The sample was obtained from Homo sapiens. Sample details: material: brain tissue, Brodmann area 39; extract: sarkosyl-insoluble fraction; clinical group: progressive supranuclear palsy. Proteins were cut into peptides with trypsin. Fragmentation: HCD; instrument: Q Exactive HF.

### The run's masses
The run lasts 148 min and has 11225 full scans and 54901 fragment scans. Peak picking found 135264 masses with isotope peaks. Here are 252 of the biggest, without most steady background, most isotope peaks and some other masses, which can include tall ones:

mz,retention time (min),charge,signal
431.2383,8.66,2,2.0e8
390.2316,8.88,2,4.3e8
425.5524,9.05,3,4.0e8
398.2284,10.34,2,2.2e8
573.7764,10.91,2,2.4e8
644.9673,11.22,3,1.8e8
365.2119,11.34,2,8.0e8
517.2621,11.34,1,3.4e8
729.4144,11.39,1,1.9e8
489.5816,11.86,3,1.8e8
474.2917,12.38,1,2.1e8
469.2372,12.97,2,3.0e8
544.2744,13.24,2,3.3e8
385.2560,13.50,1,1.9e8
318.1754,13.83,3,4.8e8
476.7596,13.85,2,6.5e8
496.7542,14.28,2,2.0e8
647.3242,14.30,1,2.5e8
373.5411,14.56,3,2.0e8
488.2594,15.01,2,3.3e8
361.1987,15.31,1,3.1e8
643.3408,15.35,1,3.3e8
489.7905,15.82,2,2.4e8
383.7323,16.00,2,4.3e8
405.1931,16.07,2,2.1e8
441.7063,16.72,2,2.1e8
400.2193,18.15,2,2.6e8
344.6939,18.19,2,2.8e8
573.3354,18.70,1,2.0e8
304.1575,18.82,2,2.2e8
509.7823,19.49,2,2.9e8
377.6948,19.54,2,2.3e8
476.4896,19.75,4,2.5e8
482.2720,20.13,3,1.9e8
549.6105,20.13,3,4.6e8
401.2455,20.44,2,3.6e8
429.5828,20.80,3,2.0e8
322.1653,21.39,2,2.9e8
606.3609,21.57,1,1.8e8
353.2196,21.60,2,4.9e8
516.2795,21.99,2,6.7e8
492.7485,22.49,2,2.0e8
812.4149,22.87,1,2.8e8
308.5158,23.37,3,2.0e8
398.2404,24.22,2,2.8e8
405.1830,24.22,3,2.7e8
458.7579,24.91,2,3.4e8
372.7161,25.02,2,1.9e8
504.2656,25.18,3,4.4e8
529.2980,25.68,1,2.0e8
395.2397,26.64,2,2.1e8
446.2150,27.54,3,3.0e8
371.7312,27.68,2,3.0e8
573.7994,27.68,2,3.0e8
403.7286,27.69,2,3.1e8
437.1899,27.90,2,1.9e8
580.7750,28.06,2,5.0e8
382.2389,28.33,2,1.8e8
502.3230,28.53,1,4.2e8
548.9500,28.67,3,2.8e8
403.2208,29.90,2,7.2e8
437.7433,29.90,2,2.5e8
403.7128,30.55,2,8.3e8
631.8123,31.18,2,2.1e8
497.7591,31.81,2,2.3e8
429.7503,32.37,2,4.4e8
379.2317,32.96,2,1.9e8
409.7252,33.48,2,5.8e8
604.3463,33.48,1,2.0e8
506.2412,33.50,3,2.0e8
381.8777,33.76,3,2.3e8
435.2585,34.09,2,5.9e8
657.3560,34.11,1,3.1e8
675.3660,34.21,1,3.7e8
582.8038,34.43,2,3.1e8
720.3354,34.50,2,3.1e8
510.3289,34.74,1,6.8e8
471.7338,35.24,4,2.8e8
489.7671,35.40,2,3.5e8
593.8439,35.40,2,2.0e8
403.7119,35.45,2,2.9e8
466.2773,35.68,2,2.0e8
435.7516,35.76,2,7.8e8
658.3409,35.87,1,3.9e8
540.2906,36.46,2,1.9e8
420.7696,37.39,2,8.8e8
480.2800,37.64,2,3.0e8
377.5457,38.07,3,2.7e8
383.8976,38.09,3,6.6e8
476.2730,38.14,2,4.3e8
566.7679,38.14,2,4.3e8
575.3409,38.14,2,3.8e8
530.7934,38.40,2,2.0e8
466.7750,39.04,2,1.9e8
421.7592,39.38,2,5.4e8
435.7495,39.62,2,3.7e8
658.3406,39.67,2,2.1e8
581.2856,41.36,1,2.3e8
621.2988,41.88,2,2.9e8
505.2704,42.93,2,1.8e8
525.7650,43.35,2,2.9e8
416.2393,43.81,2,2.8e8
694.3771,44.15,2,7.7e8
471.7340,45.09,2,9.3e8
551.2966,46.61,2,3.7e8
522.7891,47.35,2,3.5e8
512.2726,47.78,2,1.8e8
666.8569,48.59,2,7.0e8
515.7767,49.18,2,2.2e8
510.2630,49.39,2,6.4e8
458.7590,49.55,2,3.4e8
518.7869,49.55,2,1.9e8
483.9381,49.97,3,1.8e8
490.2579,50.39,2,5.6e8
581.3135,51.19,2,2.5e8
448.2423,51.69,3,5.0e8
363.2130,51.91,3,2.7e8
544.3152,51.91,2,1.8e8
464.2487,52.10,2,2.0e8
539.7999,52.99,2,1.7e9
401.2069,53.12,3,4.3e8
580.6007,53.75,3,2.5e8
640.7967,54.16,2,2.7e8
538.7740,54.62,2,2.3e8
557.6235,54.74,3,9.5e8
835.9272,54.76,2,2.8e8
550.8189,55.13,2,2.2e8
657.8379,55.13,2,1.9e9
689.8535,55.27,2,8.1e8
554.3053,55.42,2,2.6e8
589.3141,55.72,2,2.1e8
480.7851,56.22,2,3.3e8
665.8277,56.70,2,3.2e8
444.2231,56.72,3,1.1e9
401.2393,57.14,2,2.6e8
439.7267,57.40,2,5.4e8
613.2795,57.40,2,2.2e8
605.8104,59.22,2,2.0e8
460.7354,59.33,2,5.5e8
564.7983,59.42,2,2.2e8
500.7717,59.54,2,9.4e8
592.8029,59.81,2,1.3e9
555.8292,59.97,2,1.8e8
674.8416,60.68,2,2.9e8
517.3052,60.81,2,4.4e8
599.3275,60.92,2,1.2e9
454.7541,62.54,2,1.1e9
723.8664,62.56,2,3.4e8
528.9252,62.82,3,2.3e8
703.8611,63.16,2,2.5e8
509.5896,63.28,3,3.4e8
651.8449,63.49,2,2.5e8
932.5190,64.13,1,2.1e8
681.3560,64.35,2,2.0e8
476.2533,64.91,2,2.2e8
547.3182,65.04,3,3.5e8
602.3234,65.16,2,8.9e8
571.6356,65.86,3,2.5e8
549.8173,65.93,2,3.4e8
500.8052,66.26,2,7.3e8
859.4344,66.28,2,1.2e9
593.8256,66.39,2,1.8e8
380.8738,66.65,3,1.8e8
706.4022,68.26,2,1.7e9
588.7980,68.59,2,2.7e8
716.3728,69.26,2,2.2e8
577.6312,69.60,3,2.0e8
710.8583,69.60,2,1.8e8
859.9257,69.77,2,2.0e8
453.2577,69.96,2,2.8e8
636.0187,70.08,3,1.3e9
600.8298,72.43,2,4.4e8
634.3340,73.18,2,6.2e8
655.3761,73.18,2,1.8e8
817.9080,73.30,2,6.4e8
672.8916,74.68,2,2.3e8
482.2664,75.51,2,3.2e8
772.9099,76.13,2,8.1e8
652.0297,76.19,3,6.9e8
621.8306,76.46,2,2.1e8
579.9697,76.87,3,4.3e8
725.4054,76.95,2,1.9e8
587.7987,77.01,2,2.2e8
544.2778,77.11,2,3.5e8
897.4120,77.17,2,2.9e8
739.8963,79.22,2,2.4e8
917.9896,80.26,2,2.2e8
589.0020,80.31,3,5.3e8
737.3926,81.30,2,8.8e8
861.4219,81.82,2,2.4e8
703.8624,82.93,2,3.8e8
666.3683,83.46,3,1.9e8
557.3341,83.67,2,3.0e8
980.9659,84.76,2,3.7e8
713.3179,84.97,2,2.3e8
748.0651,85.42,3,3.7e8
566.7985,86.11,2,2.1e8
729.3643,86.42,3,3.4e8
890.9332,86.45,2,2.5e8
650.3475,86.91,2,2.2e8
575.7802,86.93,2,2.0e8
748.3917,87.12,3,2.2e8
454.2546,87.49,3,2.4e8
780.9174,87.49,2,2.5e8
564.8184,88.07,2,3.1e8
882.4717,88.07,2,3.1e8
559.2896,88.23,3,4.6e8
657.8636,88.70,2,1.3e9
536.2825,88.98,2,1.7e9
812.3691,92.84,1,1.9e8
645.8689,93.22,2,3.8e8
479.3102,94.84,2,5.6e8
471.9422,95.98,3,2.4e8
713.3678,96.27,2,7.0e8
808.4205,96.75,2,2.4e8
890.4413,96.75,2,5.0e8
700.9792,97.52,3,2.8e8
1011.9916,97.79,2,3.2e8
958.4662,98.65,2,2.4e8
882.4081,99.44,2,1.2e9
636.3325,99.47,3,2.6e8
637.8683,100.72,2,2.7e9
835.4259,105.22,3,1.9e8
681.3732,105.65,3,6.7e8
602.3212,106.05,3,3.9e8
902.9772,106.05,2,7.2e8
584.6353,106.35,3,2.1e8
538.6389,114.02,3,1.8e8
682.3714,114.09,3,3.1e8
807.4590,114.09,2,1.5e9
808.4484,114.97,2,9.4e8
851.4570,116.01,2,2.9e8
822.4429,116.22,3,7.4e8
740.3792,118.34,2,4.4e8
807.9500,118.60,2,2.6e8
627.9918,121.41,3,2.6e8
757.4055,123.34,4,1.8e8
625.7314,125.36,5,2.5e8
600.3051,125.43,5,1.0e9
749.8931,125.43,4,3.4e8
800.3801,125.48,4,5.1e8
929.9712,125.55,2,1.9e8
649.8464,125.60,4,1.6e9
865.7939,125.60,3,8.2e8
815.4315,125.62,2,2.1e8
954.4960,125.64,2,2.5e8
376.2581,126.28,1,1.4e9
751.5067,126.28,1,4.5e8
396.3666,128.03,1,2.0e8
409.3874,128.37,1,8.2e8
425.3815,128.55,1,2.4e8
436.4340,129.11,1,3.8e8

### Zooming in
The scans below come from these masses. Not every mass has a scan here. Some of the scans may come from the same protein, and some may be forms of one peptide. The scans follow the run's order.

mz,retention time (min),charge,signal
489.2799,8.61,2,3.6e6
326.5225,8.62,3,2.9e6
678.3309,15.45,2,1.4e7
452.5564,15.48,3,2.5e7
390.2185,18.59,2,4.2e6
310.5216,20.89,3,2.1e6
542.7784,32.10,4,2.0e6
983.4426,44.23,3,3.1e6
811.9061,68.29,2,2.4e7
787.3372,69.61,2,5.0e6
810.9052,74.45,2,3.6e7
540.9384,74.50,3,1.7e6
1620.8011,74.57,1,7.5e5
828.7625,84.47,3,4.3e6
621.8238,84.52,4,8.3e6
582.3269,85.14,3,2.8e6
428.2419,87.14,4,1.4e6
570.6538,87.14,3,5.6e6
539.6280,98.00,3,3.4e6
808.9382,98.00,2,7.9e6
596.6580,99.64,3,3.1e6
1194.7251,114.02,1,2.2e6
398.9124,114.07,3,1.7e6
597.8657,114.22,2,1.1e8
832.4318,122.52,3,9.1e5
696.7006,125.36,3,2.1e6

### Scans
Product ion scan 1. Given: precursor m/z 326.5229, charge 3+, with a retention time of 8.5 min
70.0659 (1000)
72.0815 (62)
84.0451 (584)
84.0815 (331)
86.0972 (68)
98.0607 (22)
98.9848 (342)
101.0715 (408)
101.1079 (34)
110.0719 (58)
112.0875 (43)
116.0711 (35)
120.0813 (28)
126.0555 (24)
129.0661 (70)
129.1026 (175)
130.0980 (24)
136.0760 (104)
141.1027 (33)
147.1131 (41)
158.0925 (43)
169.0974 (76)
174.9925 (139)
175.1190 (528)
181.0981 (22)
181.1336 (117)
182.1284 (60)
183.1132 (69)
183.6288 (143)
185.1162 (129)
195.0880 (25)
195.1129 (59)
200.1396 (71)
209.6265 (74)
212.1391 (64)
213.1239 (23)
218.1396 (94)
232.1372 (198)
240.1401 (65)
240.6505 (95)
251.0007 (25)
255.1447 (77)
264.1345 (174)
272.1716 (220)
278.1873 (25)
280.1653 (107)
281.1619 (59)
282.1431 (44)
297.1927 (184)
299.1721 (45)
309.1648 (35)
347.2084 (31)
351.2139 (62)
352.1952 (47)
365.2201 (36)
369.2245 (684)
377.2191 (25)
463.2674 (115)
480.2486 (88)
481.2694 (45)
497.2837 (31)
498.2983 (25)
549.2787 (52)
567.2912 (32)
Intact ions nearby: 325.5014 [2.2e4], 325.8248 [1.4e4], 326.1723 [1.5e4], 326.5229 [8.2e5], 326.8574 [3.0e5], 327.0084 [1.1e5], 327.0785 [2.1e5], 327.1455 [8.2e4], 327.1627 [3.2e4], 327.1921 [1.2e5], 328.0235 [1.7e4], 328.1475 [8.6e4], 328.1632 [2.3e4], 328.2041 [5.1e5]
Annotated peaks:
- y(1) +R, 175.12
- y(2) +P, 272.17
- y(3) +P, 369.22
- y(3)++, 185.12
- y(4) +Q, 497.28
- b(2) +KA, 200.14
- b(3) +P, 297.19
- y(1)-NH3, 158.09
- y(2)-NH3, 255.14
- y(3)-H2O, 351.21
- y(3)-NH3, 352.20
- y(5)-NH3, 567.29
- b(2)-H2O, 182.13
- b(2)-NH3, 183.11
- b(3)-NH3, 280.17
- b(4)-NH3, 377.22
- b(5)-H2O, 463.27
- b(5)-H2O++, 232.14
- a(1), 101.11
- int(AP-CO), 141.10
- int(AP), 169.10
- int(PP), 195.11
- int(PPS-H2O), 264.13
- int(PPS), 282.14
- imm P, 70.07
- imm Q-NH3, 84.05
- imm K-NH3, 84.08
- imm Q, 101.07
- imm R-NH3, 112.09
Matches:
- KAPPSQPPR	99%

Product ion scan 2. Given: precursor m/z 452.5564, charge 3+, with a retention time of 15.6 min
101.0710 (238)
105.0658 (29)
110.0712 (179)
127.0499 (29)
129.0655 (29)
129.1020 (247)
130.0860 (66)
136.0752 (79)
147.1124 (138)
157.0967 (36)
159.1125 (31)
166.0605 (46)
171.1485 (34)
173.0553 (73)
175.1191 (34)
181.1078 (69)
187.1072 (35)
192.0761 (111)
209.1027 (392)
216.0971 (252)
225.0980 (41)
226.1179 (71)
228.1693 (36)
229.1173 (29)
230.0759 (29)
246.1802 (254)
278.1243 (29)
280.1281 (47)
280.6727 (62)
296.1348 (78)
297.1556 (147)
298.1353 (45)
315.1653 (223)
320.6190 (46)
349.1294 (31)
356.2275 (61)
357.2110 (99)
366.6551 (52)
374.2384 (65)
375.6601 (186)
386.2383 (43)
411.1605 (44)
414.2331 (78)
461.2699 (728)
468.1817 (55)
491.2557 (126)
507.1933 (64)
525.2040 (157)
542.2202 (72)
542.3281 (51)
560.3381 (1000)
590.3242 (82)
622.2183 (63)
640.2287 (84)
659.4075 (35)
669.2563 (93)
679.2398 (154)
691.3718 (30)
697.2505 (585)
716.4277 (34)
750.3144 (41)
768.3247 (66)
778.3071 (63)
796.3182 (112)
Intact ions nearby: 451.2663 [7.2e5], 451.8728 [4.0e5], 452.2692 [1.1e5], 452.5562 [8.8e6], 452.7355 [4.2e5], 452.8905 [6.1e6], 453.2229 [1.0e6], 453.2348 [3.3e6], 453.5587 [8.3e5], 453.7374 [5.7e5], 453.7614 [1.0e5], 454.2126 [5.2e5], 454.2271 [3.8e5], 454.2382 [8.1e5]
Annotated peaks:
- y(1) +K, 147.11
- y(2) +V, 246.18
- y(3) +Q, 374.24
- y(4) +S, 461.27
- y(5) +V, 560.34
- y(5)++, 280.67
- y(6) +V, 659.41
- y(7) +G, 716.43
- b(2) +AH, 209.10
- b(3) +S, 296.13
- b(4) +D, 411.16
- b(5) +G, 468.18
- b(6) +G, 525.20
- b(7) +D, 640.23
- b(7)++, 320.62
- b(8) +G, 697.25
- b(8)++, 349.13
- b(9) +V, 796.32
- y(1)-H2O, 129.10
- y(1)-NH3, 130.09
- y(2)-H2O, 228.17
- y(3)-H2O, 356.23
- y(3)-NH3, 357.21
- y(5)-H2O, 542.33
- b(3)-H2O, 278.12
- b(6)-H2O, 507.19
- b(7)-H2O, 622.22
- b(8)-H2O, 679.24
- b(9)-H2O, 778.31
- a(2), 181.11
- a(8), 669.26
- a(9), 768.32
- int(GV), 157.10
- int(VS-CO), 159.11
- int(DG), 173.06
- int(VS), 187.11
- int(SQ), 216.10
- int(HS), 225.10
- int(DGG), 230.08
- int(VSQ-H2O), 297.16
- int(VSQ), 315.17
- int(VVSQ), 414.23
- imm Q, 101.07
- imm H, 110.07
Matches:
- AHSDGGDGVVSQVK	99%

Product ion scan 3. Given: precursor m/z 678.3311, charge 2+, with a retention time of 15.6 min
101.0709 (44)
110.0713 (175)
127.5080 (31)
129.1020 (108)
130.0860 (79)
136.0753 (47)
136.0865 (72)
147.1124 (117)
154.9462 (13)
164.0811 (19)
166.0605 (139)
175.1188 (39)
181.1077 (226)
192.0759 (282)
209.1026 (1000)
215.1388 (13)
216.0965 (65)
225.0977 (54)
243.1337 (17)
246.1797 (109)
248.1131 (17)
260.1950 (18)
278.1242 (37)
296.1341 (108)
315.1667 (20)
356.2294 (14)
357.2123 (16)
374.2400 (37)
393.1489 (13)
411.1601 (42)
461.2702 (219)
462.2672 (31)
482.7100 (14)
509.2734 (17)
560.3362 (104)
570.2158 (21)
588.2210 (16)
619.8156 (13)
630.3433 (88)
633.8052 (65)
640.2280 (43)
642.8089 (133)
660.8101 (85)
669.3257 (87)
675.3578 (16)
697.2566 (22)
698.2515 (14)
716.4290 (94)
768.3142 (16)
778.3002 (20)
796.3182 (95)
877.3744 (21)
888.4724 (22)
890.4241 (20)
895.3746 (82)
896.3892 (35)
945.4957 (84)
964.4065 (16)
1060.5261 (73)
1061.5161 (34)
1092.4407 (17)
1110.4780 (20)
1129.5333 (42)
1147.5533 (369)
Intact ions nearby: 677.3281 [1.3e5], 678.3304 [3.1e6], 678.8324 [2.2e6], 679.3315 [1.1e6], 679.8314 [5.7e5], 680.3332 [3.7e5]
The same neutral mass as scan 2, in a different charge state and at about the same time. Shared peaks include that scan's b(8), b(9), y(1), y(2), y(3), y(4), y(5) and y(7).
Annotated peaks:
- y(1) +K, 147.11
- y(2) +V, 246.18
- y(3) +Q, 374.24
- y(4) +S, 461.27
- y(5) +V, 560.34
- y(7) +GV, 716.43
- y(9) +GD, 888.47
- y(10) +G, 945.50
- y(11) +D, 1060.53
- y(12) +S, 1147.55
- y(13)++ +H, 642.81
- b(2) +AH, 209.10
- b(3) +S, 296.13
- b(4) +D, 411.16
- b(7) +GGD, 640.23
- b(8) +G, 697.26
- b(9) +V, 796.32
- b(12) +VSQ, 1110.48
- y(1)-H2O, 129.10
- y(1)-NH3, 130.09
- y(3)-H2O, 356.23
- y(3)-NH3, 357.21
- y(12)-H2O, 1129.53
- y(13)-H2O++, 633.81
- b(3)-H2O, 278.12
- b(4)-H2O, 393.15
- b(9)-H2O, 778.30
- b(10)-H2O, 877.37
- b(11)-H2O, 964.41
- b(11)-H2O++, 482.71
- a(2), 181.11
- precursor-H2O++, 669.33
- int(SQ), 216.10
- int(HS), 225.10
- int(VSQ), 315.17
- imm Q, 101.07
- imm H, 110.07
Matches:
- AHSDGGDGVVSQVK	99%

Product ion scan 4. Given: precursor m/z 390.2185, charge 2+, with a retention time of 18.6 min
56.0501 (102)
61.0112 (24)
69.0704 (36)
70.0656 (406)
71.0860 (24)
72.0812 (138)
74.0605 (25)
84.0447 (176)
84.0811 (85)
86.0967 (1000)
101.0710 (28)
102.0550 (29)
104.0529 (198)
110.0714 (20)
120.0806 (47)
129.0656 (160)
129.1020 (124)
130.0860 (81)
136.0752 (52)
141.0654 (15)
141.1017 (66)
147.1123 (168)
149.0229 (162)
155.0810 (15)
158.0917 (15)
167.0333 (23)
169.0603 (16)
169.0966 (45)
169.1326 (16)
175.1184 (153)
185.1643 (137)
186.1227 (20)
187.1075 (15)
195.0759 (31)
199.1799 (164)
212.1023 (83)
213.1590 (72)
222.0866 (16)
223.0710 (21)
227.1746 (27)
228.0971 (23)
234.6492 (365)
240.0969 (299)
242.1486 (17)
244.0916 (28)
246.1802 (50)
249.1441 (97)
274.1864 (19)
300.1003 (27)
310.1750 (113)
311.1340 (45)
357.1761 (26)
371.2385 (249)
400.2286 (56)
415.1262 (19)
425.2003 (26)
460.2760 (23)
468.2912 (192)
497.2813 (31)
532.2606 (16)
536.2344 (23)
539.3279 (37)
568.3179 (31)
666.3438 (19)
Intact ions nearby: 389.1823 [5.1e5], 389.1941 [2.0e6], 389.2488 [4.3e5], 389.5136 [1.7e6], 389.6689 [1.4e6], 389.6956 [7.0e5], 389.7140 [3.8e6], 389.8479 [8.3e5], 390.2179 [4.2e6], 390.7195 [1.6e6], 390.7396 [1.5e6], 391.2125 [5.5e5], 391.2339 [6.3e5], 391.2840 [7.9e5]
Annotated peaks:
- y(1) +K, 147.11
- y(2) +Y, 310.18
- y(6), 666.34
- b(2) +LL, 227.17
- y(1)-H2O, 129.10
- y(1)-NH3, 130.09
- y(5)-NH3, 536.23
- a(2), 199.18
- int(GEG), 244.09
- int(LGEG), 357.18
- imm E-H2O, 84.04
- imm K-NH3, 84.08
- imm L/I, 86.10
- imm E, 102.06
- imm Y, 136.08
Matches:
- LLGEGYK	90%

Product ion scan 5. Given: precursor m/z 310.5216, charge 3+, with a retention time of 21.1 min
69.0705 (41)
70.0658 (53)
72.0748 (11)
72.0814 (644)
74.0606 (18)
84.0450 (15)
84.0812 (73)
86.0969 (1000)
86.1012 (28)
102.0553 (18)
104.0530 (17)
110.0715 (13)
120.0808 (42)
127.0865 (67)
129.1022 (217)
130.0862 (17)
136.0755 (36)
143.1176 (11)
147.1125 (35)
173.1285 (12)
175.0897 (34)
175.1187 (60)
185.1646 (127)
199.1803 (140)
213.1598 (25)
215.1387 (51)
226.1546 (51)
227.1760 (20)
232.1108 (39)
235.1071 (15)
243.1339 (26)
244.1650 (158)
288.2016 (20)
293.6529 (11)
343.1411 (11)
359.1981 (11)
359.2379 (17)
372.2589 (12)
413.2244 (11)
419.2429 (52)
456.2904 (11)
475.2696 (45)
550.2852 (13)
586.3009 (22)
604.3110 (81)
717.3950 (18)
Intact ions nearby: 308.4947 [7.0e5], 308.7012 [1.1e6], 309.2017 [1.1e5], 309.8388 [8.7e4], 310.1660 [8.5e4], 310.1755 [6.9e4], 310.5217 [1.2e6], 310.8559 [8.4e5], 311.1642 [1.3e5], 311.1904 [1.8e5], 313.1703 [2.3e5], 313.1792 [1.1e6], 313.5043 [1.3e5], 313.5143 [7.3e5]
Annotated peaks:
- y(1) +K, 147.11
- y(1)++, 74.06
- y(2) +P, 244.17
- y(3) +K, 372.26
- y(4) +C, 475.27
- y(5) +E, 604.31
- y(6) +I, 717.40
- y(6)++, 359.20
- b(2) +VI, 213.16
- y(1)-H2O, 129.10
- y(1)-NH3, 130.09
- y(2)-H2O, 226.15
- y(5)-H2O, 586.30
- y(5)-H2O++, 293.65
- a(2), 185.16
- int(II-CO), 199.18
- int(IE-CO), 215.14
- int(II), 227.18
- int(CK), 232.11
- int(IE), 243.13
- imm P, 70.07
- imm V, 72.08
- imm E-H2O, 84.05
- imm K-NH3, 84.08
- imm L/I, 86.10
- imm E, 102.06
Matches:
- VIIECKPK	99%

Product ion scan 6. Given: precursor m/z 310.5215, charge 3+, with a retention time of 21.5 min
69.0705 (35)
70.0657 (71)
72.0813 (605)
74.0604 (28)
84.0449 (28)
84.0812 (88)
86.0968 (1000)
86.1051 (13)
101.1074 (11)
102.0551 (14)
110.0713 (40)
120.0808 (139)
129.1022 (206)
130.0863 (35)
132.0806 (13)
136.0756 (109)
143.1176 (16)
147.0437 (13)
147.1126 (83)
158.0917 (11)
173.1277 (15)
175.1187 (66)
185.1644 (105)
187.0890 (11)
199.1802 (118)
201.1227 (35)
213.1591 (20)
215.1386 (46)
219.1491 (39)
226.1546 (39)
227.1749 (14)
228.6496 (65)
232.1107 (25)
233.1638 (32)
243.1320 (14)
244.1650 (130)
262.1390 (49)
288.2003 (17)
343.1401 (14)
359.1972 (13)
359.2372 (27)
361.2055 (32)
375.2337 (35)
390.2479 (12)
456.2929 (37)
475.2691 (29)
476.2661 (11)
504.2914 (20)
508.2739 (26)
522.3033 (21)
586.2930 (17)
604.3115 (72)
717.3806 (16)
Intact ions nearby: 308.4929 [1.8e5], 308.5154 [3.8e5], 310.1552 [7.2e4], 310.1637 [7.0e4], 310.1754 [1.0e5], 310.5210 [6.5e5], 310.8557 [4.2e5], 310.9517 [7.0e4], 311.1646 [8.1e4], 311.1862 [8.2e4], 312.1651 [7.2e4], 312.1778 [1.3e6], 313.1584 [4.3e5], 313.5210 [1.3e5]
The same precursor as scan 5 and at about the same time. Shared peaks include that scan's b(2), y(1), y(1)++, y(2), y(4), y(5) and y(6)++.
Annotated peaks:
- y(1) +K, 147.11
- y(1)++, 74.06
- y(2) +P, 244.17
- y(4) +CK, 475.27
- y(5) +E, 604.31
- y(6)++ +I, 359.20
- b(2) +VI, 213.16
- y(1)-H2O, 129.10
- y(1)-NH3, 130.09
- y(2)-H2O, 226.15
- a(2), 185.16
- int(II-CO), 199.18
- int(IE-CO), 215.14
- int(II), 227.17
- int(CK), 232.11
- int(IE), 243.13
- imm P, 70.07
- imm V, 72.08
- imm E-H2O, 84.04
- imm K-NH3, 84.08
- imm L/I, 86.10
- imm K, 101.11
- imm E, 102.06
Matches:
- VIIECKPK	98%

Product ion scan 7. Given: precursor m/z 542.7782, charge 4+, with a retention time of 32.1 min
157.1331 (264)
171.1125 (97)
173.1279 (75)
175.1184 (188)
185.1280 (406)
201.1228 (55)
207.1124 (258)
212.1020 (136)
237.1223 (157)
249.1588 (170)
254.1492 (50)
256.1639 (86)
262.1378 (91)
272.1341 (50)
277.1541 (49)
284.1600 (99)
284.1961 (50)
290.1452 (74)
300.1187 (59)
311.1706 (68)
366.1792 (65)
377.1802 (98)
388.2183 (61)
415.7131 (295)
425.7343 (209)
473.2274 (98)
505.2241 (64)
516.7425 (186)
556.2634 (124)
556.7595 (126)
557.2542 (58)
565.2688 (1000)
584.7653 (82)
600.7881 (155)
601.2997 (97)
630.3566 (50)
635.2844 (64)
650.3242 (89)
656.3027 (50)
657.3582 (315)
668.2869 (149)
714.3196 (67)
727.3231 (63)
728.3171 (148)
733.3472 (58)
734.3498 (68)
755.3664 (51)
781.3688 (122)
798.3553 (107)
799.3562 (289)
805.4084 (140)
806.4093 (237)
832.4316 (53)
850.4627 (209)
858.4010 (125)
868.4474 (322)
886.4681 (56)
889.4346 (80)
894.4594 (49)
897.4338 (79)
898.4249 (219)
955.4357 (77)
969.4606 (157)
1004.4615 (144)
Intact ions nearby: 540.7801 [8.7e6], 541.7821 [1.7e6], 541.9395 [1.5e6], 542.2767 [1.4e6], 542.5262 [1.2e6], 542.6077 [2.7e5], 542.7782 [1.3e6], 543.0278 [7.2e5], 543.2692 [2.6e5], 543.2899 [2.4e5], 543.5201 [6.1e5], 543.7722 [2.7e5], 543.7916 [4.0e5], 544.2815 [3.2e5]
Annotated peaks: no assignments
Matches: none found

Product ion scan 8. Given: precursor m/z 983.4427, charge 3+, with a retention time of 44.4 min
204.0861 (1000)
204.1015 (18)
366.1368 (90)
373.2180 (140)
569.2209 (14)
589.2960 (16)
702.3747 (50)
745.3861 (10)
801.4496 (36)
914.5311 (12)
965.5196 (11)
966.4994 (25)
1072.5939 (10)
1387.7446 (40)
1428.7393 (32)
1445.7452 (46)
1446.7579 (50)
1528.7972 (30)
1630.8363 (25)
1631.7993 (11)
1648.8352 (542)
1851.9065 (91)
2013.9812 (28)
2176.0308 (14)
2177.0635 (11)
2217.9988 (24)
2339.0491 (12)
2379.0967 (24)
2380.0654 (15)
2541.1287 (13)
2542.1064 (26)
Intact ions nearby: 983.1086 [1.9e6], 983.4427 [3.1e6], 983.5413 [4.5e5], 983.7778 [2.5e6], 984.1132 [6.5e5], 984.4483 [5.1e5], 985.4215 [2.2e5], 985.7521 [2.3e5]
Annotated peaks:
- y(3) +PTR, 373.22
- y(5) +TD, 589.30
- y(6) +I, 702.37
- y(7) +V, 801.45
- y(8) +L, 914.53
- y(10) +GT, 1072.59
- oxonium HexNAc, 204.09
- oxonium HexHexNAc, 366.14
- Y0, 1445.75
- Y1, 1648.84
- Y2, 1851.91
- Y3, 2013.98
- Y4, 2176.03
- Y0 isotope, 1446.76
Matches:
- AN[+1501.5553]STGTLVITDPTR with an M+1 precursor	90%

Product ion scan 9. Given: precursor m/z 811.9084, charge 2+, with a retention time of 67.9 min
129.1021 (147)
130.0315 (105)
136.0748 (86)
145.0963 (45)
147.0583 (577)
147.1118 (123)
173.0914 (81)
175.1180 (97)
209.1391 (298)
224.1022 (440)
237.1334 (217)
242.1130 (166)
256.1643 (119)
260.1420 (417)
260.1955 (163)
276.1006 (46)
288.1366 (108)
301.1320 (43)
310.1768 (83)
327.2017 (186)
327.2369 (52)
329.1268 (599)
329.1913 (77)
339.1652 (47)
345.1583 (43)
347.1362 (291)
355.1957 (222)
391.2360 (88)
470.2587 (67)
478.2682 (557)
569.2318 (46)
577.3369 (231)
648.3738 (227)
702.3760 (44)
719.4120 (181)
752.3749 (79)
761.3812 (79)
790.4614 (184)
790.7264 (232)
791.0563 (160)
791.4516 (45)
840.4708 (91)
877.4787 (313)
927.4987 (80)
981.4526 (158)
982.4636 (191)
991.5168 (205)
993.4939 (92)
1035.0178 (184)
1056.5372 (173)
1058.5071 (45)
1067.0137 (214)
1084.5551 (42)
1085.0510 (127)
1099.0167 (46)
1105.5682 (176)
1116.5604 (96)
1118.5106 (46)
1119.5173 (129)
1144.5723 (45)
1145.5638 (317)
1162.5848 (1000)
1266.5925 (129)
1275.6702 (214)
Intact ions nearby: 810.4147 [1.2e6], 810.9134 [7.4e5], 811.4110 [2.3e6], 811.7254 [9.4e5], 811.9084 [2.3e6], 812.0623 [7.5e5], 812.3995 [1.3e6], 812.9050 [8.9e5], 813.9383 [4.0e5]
Annotated peaks:
- y(1) +R, 175.12
- y(9), 1058.51
- y(10) +S, 1145.56
- b(5), 478.27
- a(3), 256.16
Matches:
- SPVPPSCQSPSPQRR	55%
- DALVRM[+15.9949]RDLSSSEK	5%
Different peptides fit this precursor.

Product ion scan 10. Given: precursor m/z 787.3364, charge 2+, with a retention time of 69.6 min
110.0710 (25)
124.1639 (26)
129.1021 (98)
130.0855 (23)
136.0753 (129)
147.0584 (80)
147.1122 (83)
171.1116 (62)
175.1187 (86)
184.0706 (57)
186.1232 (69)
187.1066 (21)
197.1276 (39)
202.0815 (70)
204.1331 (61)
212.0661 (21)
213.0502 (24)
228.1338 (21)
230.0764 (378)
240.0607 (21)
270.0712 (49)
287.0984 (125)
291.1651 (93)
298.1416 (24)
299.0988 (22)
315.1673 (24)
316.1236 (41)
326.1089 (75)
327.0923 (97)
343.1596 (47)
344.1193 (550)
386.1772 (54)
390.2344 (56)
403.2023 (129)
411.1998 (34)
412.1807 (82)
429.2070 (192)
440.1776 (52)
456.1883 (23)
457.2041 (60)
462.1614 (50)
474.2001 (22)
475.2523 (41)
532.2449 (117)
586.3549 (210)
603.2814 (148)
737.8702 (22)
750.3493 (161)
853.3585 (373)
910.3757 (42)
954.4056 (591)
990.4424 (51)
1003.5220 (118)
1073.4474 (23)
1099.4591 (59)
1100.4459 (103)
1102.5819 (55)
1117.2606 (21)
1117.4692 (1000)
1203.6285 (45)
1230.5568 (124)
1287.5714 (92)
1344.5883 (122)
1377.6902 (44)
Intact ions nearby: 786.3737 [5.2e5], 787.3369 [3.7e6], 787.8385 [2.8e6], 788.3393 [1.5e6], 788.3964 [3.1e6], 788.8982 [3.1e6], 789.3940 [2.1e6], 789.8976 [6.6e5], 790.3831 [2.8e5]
Annotated peaks:
- y(1) +R, 175.12
- y(3) +NN, 403.20
- y(4) +E, 532.24
- y(5) +A, 603.28
- y(6) +F, 750.35
- y(7) +C, 853.36
- y(8) +T, 954.41
- y(9) +Y, 1117.47
- y(10) +I, 1230.56
- y(11) +G, 1287.57
- y(12) +G, 1344.59
- b(2) +ND, 230.08
- b(3) +G, 287.10
- b(4) +G, 344.12
- b(5) +I, 457.20
- y(3)-NH3, 386.18
- y(9)-H2O, 1099.46
- y(9)-NH3, 1100.45
- b(2)-H2O, 212.07
- b(2)-NH3, 213.05
- b(3)-NH3, 270.07
- b(4)-H2O, 326.11
- b(4)-NH3, 327.09
- b(5)-NH3, 440.18
- a(2), 202.08
- a(4), 316.12
- a(5), 429.21
- int(GI), 171.11
- int(GGI), 228.13
- int(DGGI), 343.16
- imm Y, 136.08
Matches:
- NDGGIYTCFAENNR	99%

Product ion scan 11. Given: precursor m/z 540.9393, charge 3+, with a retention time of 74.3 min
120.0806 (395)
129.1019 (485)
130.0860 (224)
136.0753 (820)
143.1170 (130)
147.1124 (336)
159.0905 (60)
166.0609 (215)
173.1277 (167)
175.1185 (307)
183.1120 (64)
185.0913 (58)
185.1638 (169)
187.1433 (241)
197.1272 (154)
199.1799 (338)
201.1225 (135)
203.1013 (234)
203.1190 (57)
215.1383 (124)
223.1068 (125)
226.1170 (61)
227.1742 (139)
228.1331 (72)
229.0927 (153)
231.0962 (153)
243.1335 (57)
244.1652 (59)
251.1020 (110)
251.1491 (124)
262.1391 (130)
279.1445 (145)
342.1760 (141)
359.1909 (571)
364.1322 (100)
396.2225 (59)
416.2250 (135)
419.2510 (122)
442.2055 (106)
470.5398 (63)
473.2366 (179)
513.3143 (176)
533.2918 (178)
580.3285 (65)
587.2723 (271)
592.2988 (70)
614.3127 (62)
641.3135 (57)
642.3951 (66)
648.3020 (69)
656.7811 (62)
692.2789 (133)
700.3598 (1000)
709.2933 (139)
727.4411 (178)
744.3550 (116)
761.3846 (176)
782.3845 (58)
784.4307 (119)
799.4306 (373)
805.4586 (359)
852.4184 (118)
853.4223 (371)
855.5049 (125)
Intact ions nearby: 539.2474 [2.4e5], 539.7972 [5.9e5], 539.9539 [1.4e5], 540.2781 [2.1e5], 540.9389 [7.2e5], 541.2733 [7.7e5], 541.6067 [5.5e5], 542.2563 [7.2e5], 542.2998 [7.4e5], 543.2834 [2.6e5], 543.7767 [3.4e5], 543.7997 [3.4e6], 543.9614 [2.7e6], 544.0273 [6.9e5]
Annotated peaks:
- y(1) +K, 147.11
- y(2) +D, 262.14
- y(3) +P, 359.19
- y(4) +N, 473.24
- y(5) +N, 587.27
- y(6) +I, 700.36
- y(7) +V, 799.43
- b(2) +YS, 251.10
- b(7), 709.29
- y(1)-H2O, 129.10
- y(1)-NH3, 130.09
- y(10)-H2O++, 533.29
- b(3)-H2O, 364.13
- a(2), 223.11
- int(NL), 228.13
- int(NN), 229.09
- int(INN), 342.18
- imm Y, 136.08
Matches:
- YSMVGGNLVINNPDK	99%

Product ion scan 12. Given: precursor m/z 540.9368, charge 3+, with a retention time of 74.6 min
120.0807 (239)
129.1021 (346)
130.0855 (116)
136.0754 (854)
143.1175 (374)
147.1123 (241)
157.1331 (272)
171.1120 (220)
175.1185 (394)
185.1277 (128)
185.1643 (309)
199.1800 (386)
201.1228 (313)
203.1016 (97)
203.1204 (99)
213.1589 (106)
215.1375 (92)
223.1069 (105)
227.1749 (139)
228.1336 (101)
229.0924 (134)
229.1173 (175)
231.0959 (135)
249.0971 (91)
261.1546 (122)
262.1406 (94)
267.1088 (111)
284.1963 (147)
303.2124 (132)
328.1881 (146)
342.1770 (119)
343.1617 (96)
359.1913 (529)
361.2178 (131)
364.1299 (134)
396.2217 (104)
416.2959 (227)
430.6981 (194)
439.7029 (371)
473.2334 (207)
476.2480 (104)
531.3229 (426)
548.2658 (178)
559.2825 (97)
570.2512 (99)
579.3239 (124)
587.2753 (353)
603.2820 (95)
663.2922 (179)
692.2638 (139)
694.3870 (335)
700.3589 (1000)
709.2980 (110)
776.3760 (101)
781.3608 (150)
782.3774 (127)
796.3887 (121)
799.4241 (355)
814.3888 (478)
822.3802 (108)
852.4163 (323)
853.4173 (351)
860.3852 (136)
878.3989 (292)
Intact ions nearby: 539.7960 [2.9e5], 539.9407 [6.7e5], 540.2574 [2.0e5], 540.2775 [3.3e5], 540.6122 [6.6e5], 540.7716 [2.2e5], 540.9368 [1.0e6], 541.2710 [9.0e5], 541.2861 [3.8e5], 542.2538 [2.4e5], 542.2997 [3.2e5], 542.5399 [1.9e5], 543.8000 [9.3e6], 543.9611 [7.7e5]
Same precursor as scan 11 and at about the same time. Recurring here: scan 11's b(7), y(1), y(2), y(3), y(4), y(5), y(6) and y(7).
Annotated peaks:
- y(1) +K, 147.11
- y(2) +D, 262.14
- y(3) +P, 359.19
- y(4) +N, 473.23
- y(5) +N, 587.28
- y(6) +I, 700.36
- y(7) +V, 799.42
- b(7), 709.30
- b(8) +L, 822.38
- y(1)-H2O, 129.10
- y(1)-NH3, 130.09
- y(5)-NH3, 570.25
- b(3)-H2O, 364.13
- b(7)-NH3, 692.26
- a(2), 223.11
- int(GGN), 229.09
- int(INN), 342.18
- imm Y, 136.08
Matches:
- YSMVGGNLVINNPDK	90%

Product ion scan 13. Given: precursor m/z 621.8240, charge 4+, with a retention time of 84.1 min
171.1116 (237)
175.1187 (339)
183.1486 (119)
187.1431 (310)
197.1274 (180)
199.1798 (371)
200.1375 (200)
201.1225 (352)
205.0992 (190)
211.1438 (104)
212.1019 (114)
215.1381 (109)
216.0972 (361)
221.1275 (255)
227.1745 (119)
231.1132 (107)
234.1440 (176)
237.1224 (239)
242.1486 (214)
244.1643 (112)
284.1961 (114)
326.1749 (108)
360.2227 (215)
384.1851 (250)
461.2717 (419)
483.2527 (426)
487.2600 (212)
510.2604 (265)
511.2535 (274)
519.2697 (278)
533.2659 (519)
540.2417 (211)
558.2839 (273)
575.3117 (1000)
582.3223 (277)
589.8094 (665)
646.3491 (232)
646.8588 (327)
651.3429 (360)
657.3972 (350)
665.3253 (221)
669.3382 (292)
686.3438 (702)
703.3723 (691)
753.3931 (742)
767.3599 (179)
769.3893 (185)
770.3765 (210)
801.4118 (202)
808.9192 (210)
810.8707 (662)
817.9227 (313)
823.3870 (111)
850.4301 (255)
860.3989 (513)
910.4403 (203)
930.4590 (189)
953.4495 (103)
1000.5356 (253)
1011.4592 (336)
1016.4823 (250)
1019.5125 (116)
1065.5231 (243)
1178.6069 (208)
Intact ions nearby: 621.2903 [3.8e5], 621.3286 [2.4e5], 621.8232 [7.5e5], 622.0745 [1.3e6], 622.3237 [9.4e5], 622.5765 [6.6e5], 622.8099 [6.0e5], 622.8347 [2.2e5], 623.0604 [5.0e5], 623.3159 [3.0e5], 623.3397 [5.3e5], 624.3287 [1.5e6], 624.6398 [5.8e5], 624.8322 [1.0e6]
Annotated peaks:
- y(3) +NVK, 360.22
- y(4) +T, 461.27
- y(5) +N, 575.31
- y(6) +Q, 703.37
- y(7) +F, 850.43
- b(2) +LG, 171.11
- b(3) +I, 284.20
- b(10), 1065.52
- b(10)++, 533.27
- b(11) +I, 1178.61
- b(11)++, 589.81
- b(12)++ +I, 646.35
- b(14)++ +VD, 753.39
- b(15)++ +E, 817.92
- y(5)-NH3, 558.28
- y(6)-NH3, 686.34
- b(15)-H2O++, 808.92
Matches:
- LGIQTDDKGHIIVDEFQNTNVK	99%

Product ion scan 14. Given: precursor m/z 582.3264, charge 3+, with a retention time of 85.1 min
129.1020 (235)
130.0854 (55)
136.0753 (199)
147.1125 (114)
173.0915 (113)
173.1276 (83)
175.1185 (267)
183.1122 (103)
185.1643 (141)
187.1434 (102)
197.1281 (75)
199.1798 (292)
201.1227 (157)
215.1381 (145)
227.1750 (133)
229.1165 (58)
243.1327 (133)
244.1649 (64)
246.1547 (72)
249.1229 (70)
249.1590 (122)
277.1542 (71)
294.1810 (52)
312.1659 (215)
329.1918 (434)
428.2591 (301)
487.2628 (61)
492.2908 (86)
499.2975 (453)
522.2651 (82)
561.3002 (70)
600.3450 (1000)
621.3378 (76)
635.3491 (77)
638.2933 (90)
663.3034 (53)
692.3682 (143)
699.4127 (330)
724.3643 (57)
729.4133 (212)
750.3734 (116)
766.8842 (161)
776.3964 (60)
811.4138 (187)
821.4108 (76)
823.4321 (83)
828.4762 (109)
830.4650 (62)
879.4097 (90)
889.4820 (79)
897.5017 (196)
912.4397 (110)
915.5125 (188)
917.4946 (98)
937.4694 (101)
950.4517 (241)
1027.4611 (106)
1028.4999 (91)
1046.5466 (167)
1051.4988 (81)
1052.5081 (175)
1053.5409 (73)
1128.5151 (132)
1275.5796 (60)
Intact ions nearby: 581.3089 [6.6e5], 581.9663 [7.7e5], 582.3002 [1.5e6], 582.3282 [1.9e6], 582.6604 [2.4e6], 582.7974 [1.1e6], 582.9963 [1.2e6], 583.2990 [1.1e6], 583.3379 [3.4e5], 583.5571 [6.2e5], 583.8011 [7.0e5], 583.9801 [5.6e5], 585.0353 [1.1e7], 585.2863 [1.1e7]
Annotated peaks:
- y(1) +R, 175.12
- y(3) +PG, 329.19
- y(4) +V, 428.26
- y(5) +A, 499.30
- y(6) +T, 600.35
- y(7) +V, 699.41
- y(9) +SM, 917.49
- b(7), 729.41
- b(8) +V, 828.48
- b(9) +S, 915.51
- b(10) +M, 1046.55
- y(3)-NH3, 312.17
- b(9)-H2O, 897.50
- int(TA), 173.09
- int(LS-CO), 173.13
- int(LS-H2O), 183.11
- int(TL-CO), 187.14
- int(VP), 197.13
- int(LS), 201.12
- int(TL), 215.14
- int(EV), 229.12
- int(LE), 243.13
Matches:
- KTLSGLEVSMVTAVPGR	99%
Likely also present: LLLEFTDTSYEEKR [z=3] - b(2) 227.18, y(4) 561.30, y(5) 724.36, y(7) 912.44, y(8) 1027.46, y(9) 1128.52, y(10) 1275.58

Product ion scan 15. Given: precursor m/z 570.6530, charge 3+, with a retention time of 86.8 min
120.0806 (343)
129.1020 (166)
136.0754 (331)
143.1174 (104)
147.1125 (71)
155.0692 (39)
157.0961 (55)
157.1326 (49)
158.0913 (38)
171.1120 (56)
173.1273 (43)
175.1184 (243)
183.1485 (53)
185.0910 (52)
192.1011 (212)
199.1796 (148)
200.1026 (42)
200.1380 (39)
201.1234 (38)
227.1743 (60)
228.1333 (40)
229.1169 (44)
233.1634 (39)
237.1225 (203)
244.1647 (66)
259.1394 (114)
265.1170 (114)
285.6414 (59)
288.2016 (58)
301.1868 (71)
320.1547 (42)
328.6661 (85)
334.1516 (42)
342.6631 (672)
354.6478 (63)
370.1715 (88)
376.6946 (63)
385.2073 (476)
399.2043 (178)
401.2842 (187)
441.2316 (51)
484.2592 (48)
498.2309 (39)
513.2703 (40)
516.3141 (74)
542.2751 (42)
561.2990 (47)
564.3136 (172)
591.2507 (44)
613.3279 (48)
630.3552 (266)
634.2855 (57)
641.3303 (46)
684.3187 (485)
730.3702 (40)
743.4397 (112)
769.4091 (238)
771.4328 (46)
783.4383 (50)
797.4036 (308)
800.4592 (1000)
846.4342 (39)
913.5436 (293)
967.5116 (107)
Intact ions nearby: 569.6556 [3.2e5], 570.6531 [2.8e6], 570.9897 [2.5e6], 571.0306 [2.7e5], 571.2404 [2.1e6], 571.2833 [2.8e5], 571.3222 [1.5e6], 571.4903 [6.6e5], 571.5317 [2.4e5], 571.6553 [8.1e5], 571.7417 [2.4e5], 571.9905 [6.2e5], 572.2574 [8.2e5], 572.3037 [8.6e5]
Annotated peaks:
- y(1) +R, 175.12
- y(2) +I, 288.20
- y(3) +I, 401.28
- y(4) +D, 516.31
- y(5) +N, 630.36
- y(6) +I, 743.44
- y(7) +G, 800.46
- y(8) +I, 913.54
- b(3) +FRH, 441.23
- b(4)++ +E, 285.64
- b(5) +N, 684.32
- b(5)++, 342.66
- b(6) +I, 797.40
- b(6)++, 399.20
- b(8) +IG, 967.51
- b(8)++, 484.26
- y(1)-NH3, 158.09
- y(5)-NH3, 613.33
- y(7)-NH3, 783.44
- b(5)-NH3++, 334.15
- a(6), 769.41
- int(IG-CO), 143.12
- int(IG), 171.11
- int(II-CO), 199.18
- int(NI-CO), 200.14
- int(DI-CO), 201.12
- int(II), 227.17
- int(NI), 228.13
- int(DI), 229.12
- imm F, 120.08
Matches:
- FRHENIIGINDIIR	99%

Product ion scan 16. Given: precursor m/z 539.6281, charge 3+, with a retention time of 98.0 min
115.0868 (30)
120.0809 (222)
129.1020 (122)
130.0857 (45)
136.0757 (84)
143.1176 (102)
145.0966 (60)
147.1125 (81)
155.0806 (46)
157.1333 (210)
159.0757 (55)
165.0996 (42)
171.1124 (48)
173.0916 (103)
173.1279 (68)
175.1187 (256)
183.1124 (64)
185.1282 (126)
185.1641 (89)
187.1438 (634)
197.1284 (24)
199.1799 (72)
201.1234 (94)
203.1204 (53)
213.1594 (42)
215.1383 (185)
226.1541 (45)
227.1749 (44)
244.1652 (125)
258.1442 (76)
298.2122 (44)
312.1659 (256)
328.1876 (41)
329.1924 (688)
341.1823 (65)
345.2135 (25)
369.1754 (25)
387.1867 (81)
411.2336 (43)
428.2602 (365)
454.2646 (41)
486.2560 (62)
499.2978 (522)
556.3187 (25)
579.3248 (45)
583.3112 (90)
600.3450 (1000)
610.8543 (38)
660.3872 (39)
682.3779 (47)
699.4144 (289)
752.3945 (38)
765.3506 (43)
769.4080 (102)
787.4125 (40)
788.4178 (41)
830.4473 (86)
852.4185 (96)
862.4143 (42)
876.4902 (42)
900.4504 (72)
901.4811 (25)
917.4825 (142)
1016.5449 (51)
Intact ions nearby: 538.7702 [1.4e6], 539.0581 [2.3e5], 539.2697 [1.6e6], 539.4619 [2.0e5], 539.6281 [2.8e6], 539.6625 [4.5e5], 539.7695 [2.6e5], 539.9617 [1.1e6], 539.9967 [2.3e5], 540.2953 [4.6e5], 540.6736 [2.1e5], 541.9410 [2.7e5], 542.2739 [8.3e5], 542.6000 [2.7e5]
Compared with scan 14, this peptide measures about 128.09 Da lighter. The peaks in common include scan 14's y(1), y(3), y(4), y(5), y(6), y(7) and y(9). Shifted by that mass: scan 14's b(9) to 787.41 (b(8) here).
Annotated peaks:
- y(1) +R, 175.12
- y(3) +PG, 329.19
- y(3)++, 165.10
- y(4) +V, 428.26
- y(5) +A, 499.30
- y(6) +T, 600.35
- y(7) +V, 699.41
- y(8) +M, 830.45
- y(9) +S, 917.48
- y(10) +V, 1016.54
- b(2) +TL, 215.14
- b(8), 787.41
- y(3)-NH3, 312.17
- y(4)-NH3, 411.23
- b(2)-H2O, 197.13
- b(4)-H2O, 341.18
- b(5)-H2O, 454.26
- b(6)-H2O, 583.31
- b(7)-H2O, 682.38
- b(8)-H2O, 769.41
- b(9)-H2O, 900.45
- a(2), 187.14
- int(GL-CO), 143.12
- int(TA-CO), 145.10
- int(PG), 155.08
- int(GL), 171.11
- int(TA), 173.09
- int(LS-CO), 173.13
- int(LS-H2O), 183.11
- int(LS), 201.12
- int(LSG), 258.14
- int(SGLE), 387.19
- b(8) isotope, 788.42
Matches:
- TLSGLEVSMVTAVPGR	99%

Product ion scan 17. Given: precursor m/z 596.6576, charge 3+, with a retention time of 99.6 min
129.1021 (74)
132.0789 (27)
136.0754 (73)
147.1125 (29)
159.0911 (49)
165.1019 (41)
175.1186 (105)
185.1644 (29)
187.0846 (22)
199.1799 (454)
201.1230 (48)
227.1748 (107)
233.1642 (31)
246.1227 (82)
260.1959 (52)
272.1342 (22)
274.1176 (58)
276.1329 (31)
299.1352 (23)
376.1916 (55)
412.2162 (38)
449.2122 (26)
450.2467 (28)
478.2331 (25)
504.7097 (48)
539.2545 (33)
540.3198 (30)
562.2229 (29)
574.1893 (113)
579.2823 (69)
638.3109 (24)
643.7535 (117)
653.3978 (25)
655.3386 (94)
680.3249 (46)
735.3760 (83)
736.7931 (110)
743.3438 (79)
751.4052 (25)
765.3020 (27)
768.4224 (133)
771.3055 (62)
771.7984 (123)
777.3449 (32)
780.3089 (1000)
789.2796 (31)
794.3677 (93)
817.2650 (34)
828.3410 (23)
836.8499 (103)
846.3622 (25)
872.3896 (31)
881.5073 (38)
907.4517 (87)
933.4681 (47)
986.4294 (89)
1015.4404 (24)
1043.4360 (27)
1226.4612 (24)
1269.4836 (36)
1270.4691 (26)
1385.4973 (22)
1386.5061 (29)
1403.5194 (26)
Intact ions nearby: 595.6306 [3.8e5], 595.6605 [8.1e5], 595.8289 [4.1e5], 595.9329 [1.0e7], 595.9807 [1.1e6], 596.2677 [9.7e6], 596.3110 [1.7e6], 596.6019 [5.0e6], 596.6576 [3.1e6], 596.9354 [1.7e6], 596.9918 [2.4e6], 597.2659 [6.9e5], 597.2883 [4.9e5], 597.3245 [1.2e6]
Annotated peaks:
- y(1) +K, 147.11
- y(2) +L, 260.20
- y(4) +CD, 478.23
- y(5) +T, 579.28
- y(6) +T, 680.32
- y(7) +N, 794.37
- y(8) +L, 907.45
- b(6), 655.34
- b(7) +L, 768.42
- b(8) +L, 881.51
- y(1)-H2O, 129.10
- y(7)-NH3, 777.34
- b(6)-NH3, 638.31
- a(2), 201.12
Matches:
- DLKPSNLLLNTTCDLK	70%
- DLKPSNLLINTTCDLK	30%
The I/L forms fit the peaks equally well.

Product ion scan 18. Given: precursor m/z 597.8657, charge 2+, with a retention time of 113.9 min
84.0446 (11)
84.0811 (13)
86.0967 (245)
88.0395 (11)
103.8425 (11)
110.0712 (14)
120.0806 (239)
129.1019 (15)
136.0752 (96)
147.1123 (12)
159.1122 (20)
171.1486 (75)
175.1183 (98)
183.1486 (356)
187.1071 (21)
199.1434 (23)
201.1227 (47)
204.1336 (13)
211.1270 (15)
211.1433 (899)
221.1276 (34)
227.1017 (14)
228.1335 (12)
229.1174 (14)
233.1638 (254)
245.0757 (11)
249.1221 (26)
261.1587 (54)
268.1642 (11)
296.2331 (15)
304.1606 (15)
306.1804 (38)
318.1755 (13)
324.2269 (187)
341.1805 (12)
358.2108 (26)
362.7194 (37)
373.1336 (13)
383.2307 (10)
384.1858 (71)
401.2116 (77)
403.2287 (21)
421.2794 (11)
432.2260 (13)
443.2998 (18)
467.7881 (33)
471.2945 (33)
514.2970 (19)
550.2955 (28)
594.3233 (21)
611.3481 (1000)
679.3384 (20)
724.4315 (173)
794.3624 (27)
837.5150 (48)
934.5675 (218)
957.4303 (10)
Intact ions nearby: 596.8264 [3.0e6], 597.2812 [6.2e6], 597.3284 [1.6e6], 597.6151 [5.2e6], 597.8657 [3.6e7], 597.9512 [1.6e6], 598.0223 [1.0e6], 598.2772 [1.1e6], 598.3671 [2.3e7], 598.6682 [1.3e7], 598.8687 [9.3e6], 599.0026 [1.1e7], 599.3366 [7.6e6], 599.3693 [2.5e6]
Annotated peaks:
- y(1) +R, 175.12
- y(2) +E, 304.16
- y(3) +P, 401.21
- y(4) +I, 514.30
- y(5) +P, 611.35
- y(5)++, 306.18
- y(6) +I, 724.43
- y(6)++, 362.72
- y(7) +L, 837.52
- y(8) +P, 934.57
- y(8)++, 467.79
- b(2) +FI, 261.16
- b(3) +P, 358.21
- b(4) +L, 471.29
- y(3)-NH3, 384.19
- y(5)-NH3, 594.32
- a(2), 233.16
- a(4), 443.30
- int(IP-CO), 183.15
- int(IP), 211.14
- int(PE), 227.10
- int(IPL), 324.23
- int(PLIP), 421.28
- imm E-H2O, 84.04
- imm L/I, 86.10
- imm F, 120.08
Matches:
- FIPLIPIPER	99%

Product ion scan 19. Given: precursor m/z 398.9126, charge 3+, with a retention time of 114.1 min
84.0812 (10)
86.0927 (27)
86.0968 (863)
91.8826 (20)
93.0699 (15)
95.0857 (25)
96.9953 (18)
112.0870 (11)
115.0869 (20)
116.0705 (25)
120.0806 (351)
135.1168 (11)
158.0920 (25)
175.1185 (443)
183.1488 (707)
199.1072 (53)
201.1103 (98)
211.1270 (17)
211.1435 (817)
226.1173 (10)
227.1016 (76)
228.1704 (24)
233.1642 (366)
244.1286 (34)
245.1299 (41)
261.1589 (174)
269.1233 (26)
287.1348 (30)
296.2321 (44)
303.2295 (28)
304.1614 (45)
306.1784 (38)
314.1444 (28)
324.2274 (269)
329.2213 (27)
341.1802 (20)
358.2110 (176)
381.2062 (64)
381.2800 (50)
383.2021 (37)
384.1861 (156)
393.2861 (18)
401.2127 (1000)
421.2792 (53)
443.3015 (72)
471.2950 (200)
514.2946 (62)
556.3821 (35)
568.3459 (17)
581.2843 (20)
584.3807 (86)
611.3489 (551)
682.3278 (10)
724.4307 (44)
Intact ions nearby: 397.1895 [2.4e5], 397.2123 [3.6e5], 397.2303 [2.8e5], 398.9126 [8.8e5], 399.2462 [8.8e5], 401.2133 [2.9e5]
The same neutral mass as scan 18, at another charge and at about the same time. Recurring here: that scan's b(4), y(1), y(2), y(3), y(4), y(5), y(5)++ and y(6).
Annotated peaks:
- y(1) +R, 175.12
- y(2) +E, 304.16
- y(3) +P, 401.21
- y(3)++, 201.11
- y(4) +I, 514.29
- y(5) +P, 611.35
- y(5)++, 306.18
- y(6) +I, 724.43
- b(2) +FI, 261.16
- b(3) +P, 358.21
- b(4) +L, 471.30
- b(5) +I, 584.38
- y(1)-NH3, 158.09
- y(2)-NH3, 287.13
- y(3)-H2O, 383.20
- y(3)-NH3, 384.19
- a(2), 233.16
- a(4), 443.30
- a(5), 556.38
- int(IP-CO), 183.15
- int(PE-CO), 199.11
- int(IP), 211.14
- int(PE), 227.10
- int(IPL), 324.23
- int(PLIP), 421.28
- imm L/I, 86.10
- imm R-NH3, 112.09
- imm F, 120.08
Matches:
- FIPLIPIPER	99%

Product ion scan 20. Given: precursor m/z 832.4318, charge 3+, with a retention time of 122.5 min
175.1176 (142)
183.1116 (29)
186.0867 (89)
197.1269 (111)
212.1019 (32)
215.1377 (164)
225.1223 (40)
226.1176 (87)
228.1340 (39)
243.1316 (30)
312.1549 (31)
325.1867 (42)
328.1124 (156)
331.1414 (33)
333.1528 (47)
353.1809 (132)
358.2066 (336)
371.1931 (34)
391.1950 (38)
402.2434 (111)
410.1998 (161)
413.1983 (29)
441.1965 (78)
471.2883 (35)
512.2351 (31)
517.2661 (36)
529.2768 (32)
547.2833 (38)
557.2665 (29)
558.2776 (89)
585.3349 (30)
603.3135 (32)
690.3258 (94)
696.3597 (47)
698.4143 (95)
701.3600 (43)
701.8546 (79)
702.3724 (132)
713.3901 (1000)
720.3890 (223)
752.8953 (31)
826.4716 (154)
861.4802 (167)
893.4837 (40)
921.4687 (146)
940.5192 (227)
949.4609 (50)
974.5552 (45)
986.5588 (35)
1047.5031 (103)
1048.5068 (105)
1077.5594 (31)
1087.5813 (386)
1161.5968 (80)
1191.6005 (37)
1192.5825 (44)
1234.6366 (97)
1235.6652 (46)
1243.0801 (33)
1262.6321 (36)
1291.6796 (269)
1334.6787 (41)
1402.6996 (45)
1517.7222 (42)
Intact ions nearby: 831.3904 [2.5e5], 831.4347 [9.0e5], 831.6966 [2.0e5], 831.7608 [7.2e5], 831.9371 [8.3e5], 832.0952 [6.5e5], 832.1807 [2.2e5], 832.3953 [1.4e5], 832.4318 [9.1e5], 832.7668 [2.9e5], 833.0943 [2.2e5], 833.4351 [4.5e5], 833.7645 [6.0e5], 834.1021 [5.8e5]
Annotated peaks:
- y(3) +PNK, 358.21
- y(4) +I, 471.29
- y(5) +N, 585.33
- y(6) +L, 698.41
- y(7) +Y, 861.48
- y(8) +I, 974.56
- y(9) +C, 1077.56
- y(10) +N, 1191.60
- y(11) +A, 1262.63
- y(19)+++, 696.36
- b(6), 720.39
- b(9) +PDD, 1047.50
- b(5)-H2O, 603.31
- b(6)-H2O, 702.37
- int(VPD), 312.15
- int(NIP), 325.19
- int(PDD), 328.11
- int(NCI), 331.14
- int(YLN), 391.20
- int(TVPD), 413.20
- int(PDDI), 441.20
- int(PDDIA), 512.24
- b(9) isotope, 1048.51
Matches:
- YDKLTVPDDIAANCIYLNIPNK with an M+2 precursor	95%

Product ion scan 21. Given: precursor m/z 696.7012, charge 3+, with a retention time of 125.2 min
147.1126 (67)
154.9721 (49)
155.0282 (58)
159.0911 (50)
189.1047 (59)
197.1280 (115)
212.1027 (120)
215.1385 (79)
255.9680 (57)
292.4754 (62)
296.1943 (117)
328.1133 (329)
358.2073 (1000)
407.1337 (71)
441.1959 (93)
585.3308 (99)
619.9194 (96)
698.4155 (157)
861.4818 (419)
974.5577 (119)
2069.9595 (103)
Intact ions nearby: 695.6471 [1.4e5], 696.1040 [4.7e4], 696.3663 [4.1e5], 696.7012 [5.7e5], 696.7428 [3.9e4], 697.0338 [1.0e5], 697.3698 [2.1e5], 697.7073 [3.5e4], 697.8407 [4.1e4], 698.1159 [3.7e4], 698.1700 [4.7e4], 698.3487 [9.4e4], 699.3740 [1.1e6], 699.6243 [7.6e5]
Annotated peaks:
- y(1) +K, 147.11
- y(3) +PN, 358.21
- y(5) +NI, 585.33
- y(6) +L, 698.42
- y(7) +Y, 861.48
- y(8) +I, 974.56
- b(2) +LT, 215.14
- b(2)-H2O, 197.13
- b(3)-H2O, 296.19
- int(PN), 212.10
- int(PDD), 328.11
- int(PDDI), 441.20
Matches:
- LTVPDDIAANCIYLNIPNK with an M+1 precursor	90%

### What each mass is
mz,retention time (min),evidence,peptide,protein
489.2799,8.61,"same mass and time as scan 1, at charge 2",KAPPSQPPR,CNTN1
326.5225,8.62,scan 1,KAPPSQPPR,CNTN1
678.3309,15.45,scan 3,AHSDGGDGVVSQVK,CNTN1
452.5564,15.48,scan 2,AHSDGGDGVVSQVK,CNTN1
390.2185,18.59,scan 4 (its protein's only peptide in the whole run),LLGEGYK,PDGFRB (rests on one peptide)
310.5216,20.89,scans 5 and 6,VIIECKPK,CNTN1
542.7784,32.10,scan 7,unknown,-
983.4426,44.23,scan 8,AN[+1501.5553]STGTLVITDPTR with an M+1 precursor,CNTN1
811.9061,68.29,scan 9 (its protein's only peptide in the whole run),SPVPPSCQSPSPQRR (uncertain),"TBKBP1, if the peptide is right (rests on one peptide)"
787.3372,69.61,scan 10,NDGGIYTCFAENNR,CNTN1
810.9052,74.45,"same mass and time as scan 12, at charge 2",YSMVGGNLVINNPDK,CNTN1
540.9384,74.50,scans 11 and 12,YSMVGGNLVINNPDK,CNTN1
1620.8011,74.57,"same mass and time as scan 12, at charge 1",YSMVGGNLVINNPDK,CNTN1
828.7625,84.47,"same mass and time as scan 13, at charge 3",LGIQTDDKGHIIVDEFQNTNVK,GSR
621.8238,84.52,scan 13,LGIQTDDKGHIIVDEFQNTNVK,GSR
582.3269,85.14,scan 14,KTLSGLEVSMVTAVPGR,GSR
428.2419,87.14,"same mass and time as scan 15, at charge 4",FRHENIIGINDIIR,MAPK1
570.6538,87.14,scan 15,FRHENIIGINDIIR,MAPK1
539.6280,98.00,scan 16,TLSGLEVSMVTAVPGR,GSR
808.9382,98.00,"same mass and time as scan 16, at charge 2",TLSGLEVSMVTAVPGR,GSR
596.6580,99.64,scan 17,DLKPSNLLLNTTCDLK (I or L uncertain),MAPK1 (or a close relative)
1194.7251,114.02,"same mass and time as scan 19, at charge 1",FIPLIPIPER,CNTN1
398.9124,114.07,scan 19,FIPLIPIPER,CNTN1
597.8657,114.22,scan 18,FIPLIPIPER,CNTN1
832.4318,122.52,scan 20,YDKLTVPDDIAANCIYLNIPNK with an M+2 precursor,DDAH1
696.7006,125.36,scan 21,LTVPDDIAANCIYLNIPNK with an M+1 precursor,DDAH1

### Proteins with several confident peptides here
- Scans 1, 2, 3, 5, 6, 8, 10, 11, 12, 18 and 19: 7 peptides of Contactin-1 (CNTN1, Q12860). These scans cover residues 91-105, 226-235, 432-439, 477-490, 493-506, 902-910 and 978-991 of its 1018 residues.
- Scans 13, 14 and 16: 3 peptides of Glutathione reductase, mitochondrial (GSR, P00390). These scans cover residues 300-316 and 347-368 of its 522 residues.
- Scans 15 and 17: 2 peptides of Mitogen-activated protein kinase 1 (MAPK1, P28482). These scans cover residues 78-91 and 149-164 of its 360 residues. 1 of the peptides could also come from a close relative.
- Scans 20 and 21: 2 peptides of N(G),N(G)-dimethylarginine dimethylaminohydrolase 1 (DDAH1, O94760). These scans cover residues 209-230 of its 285 residues.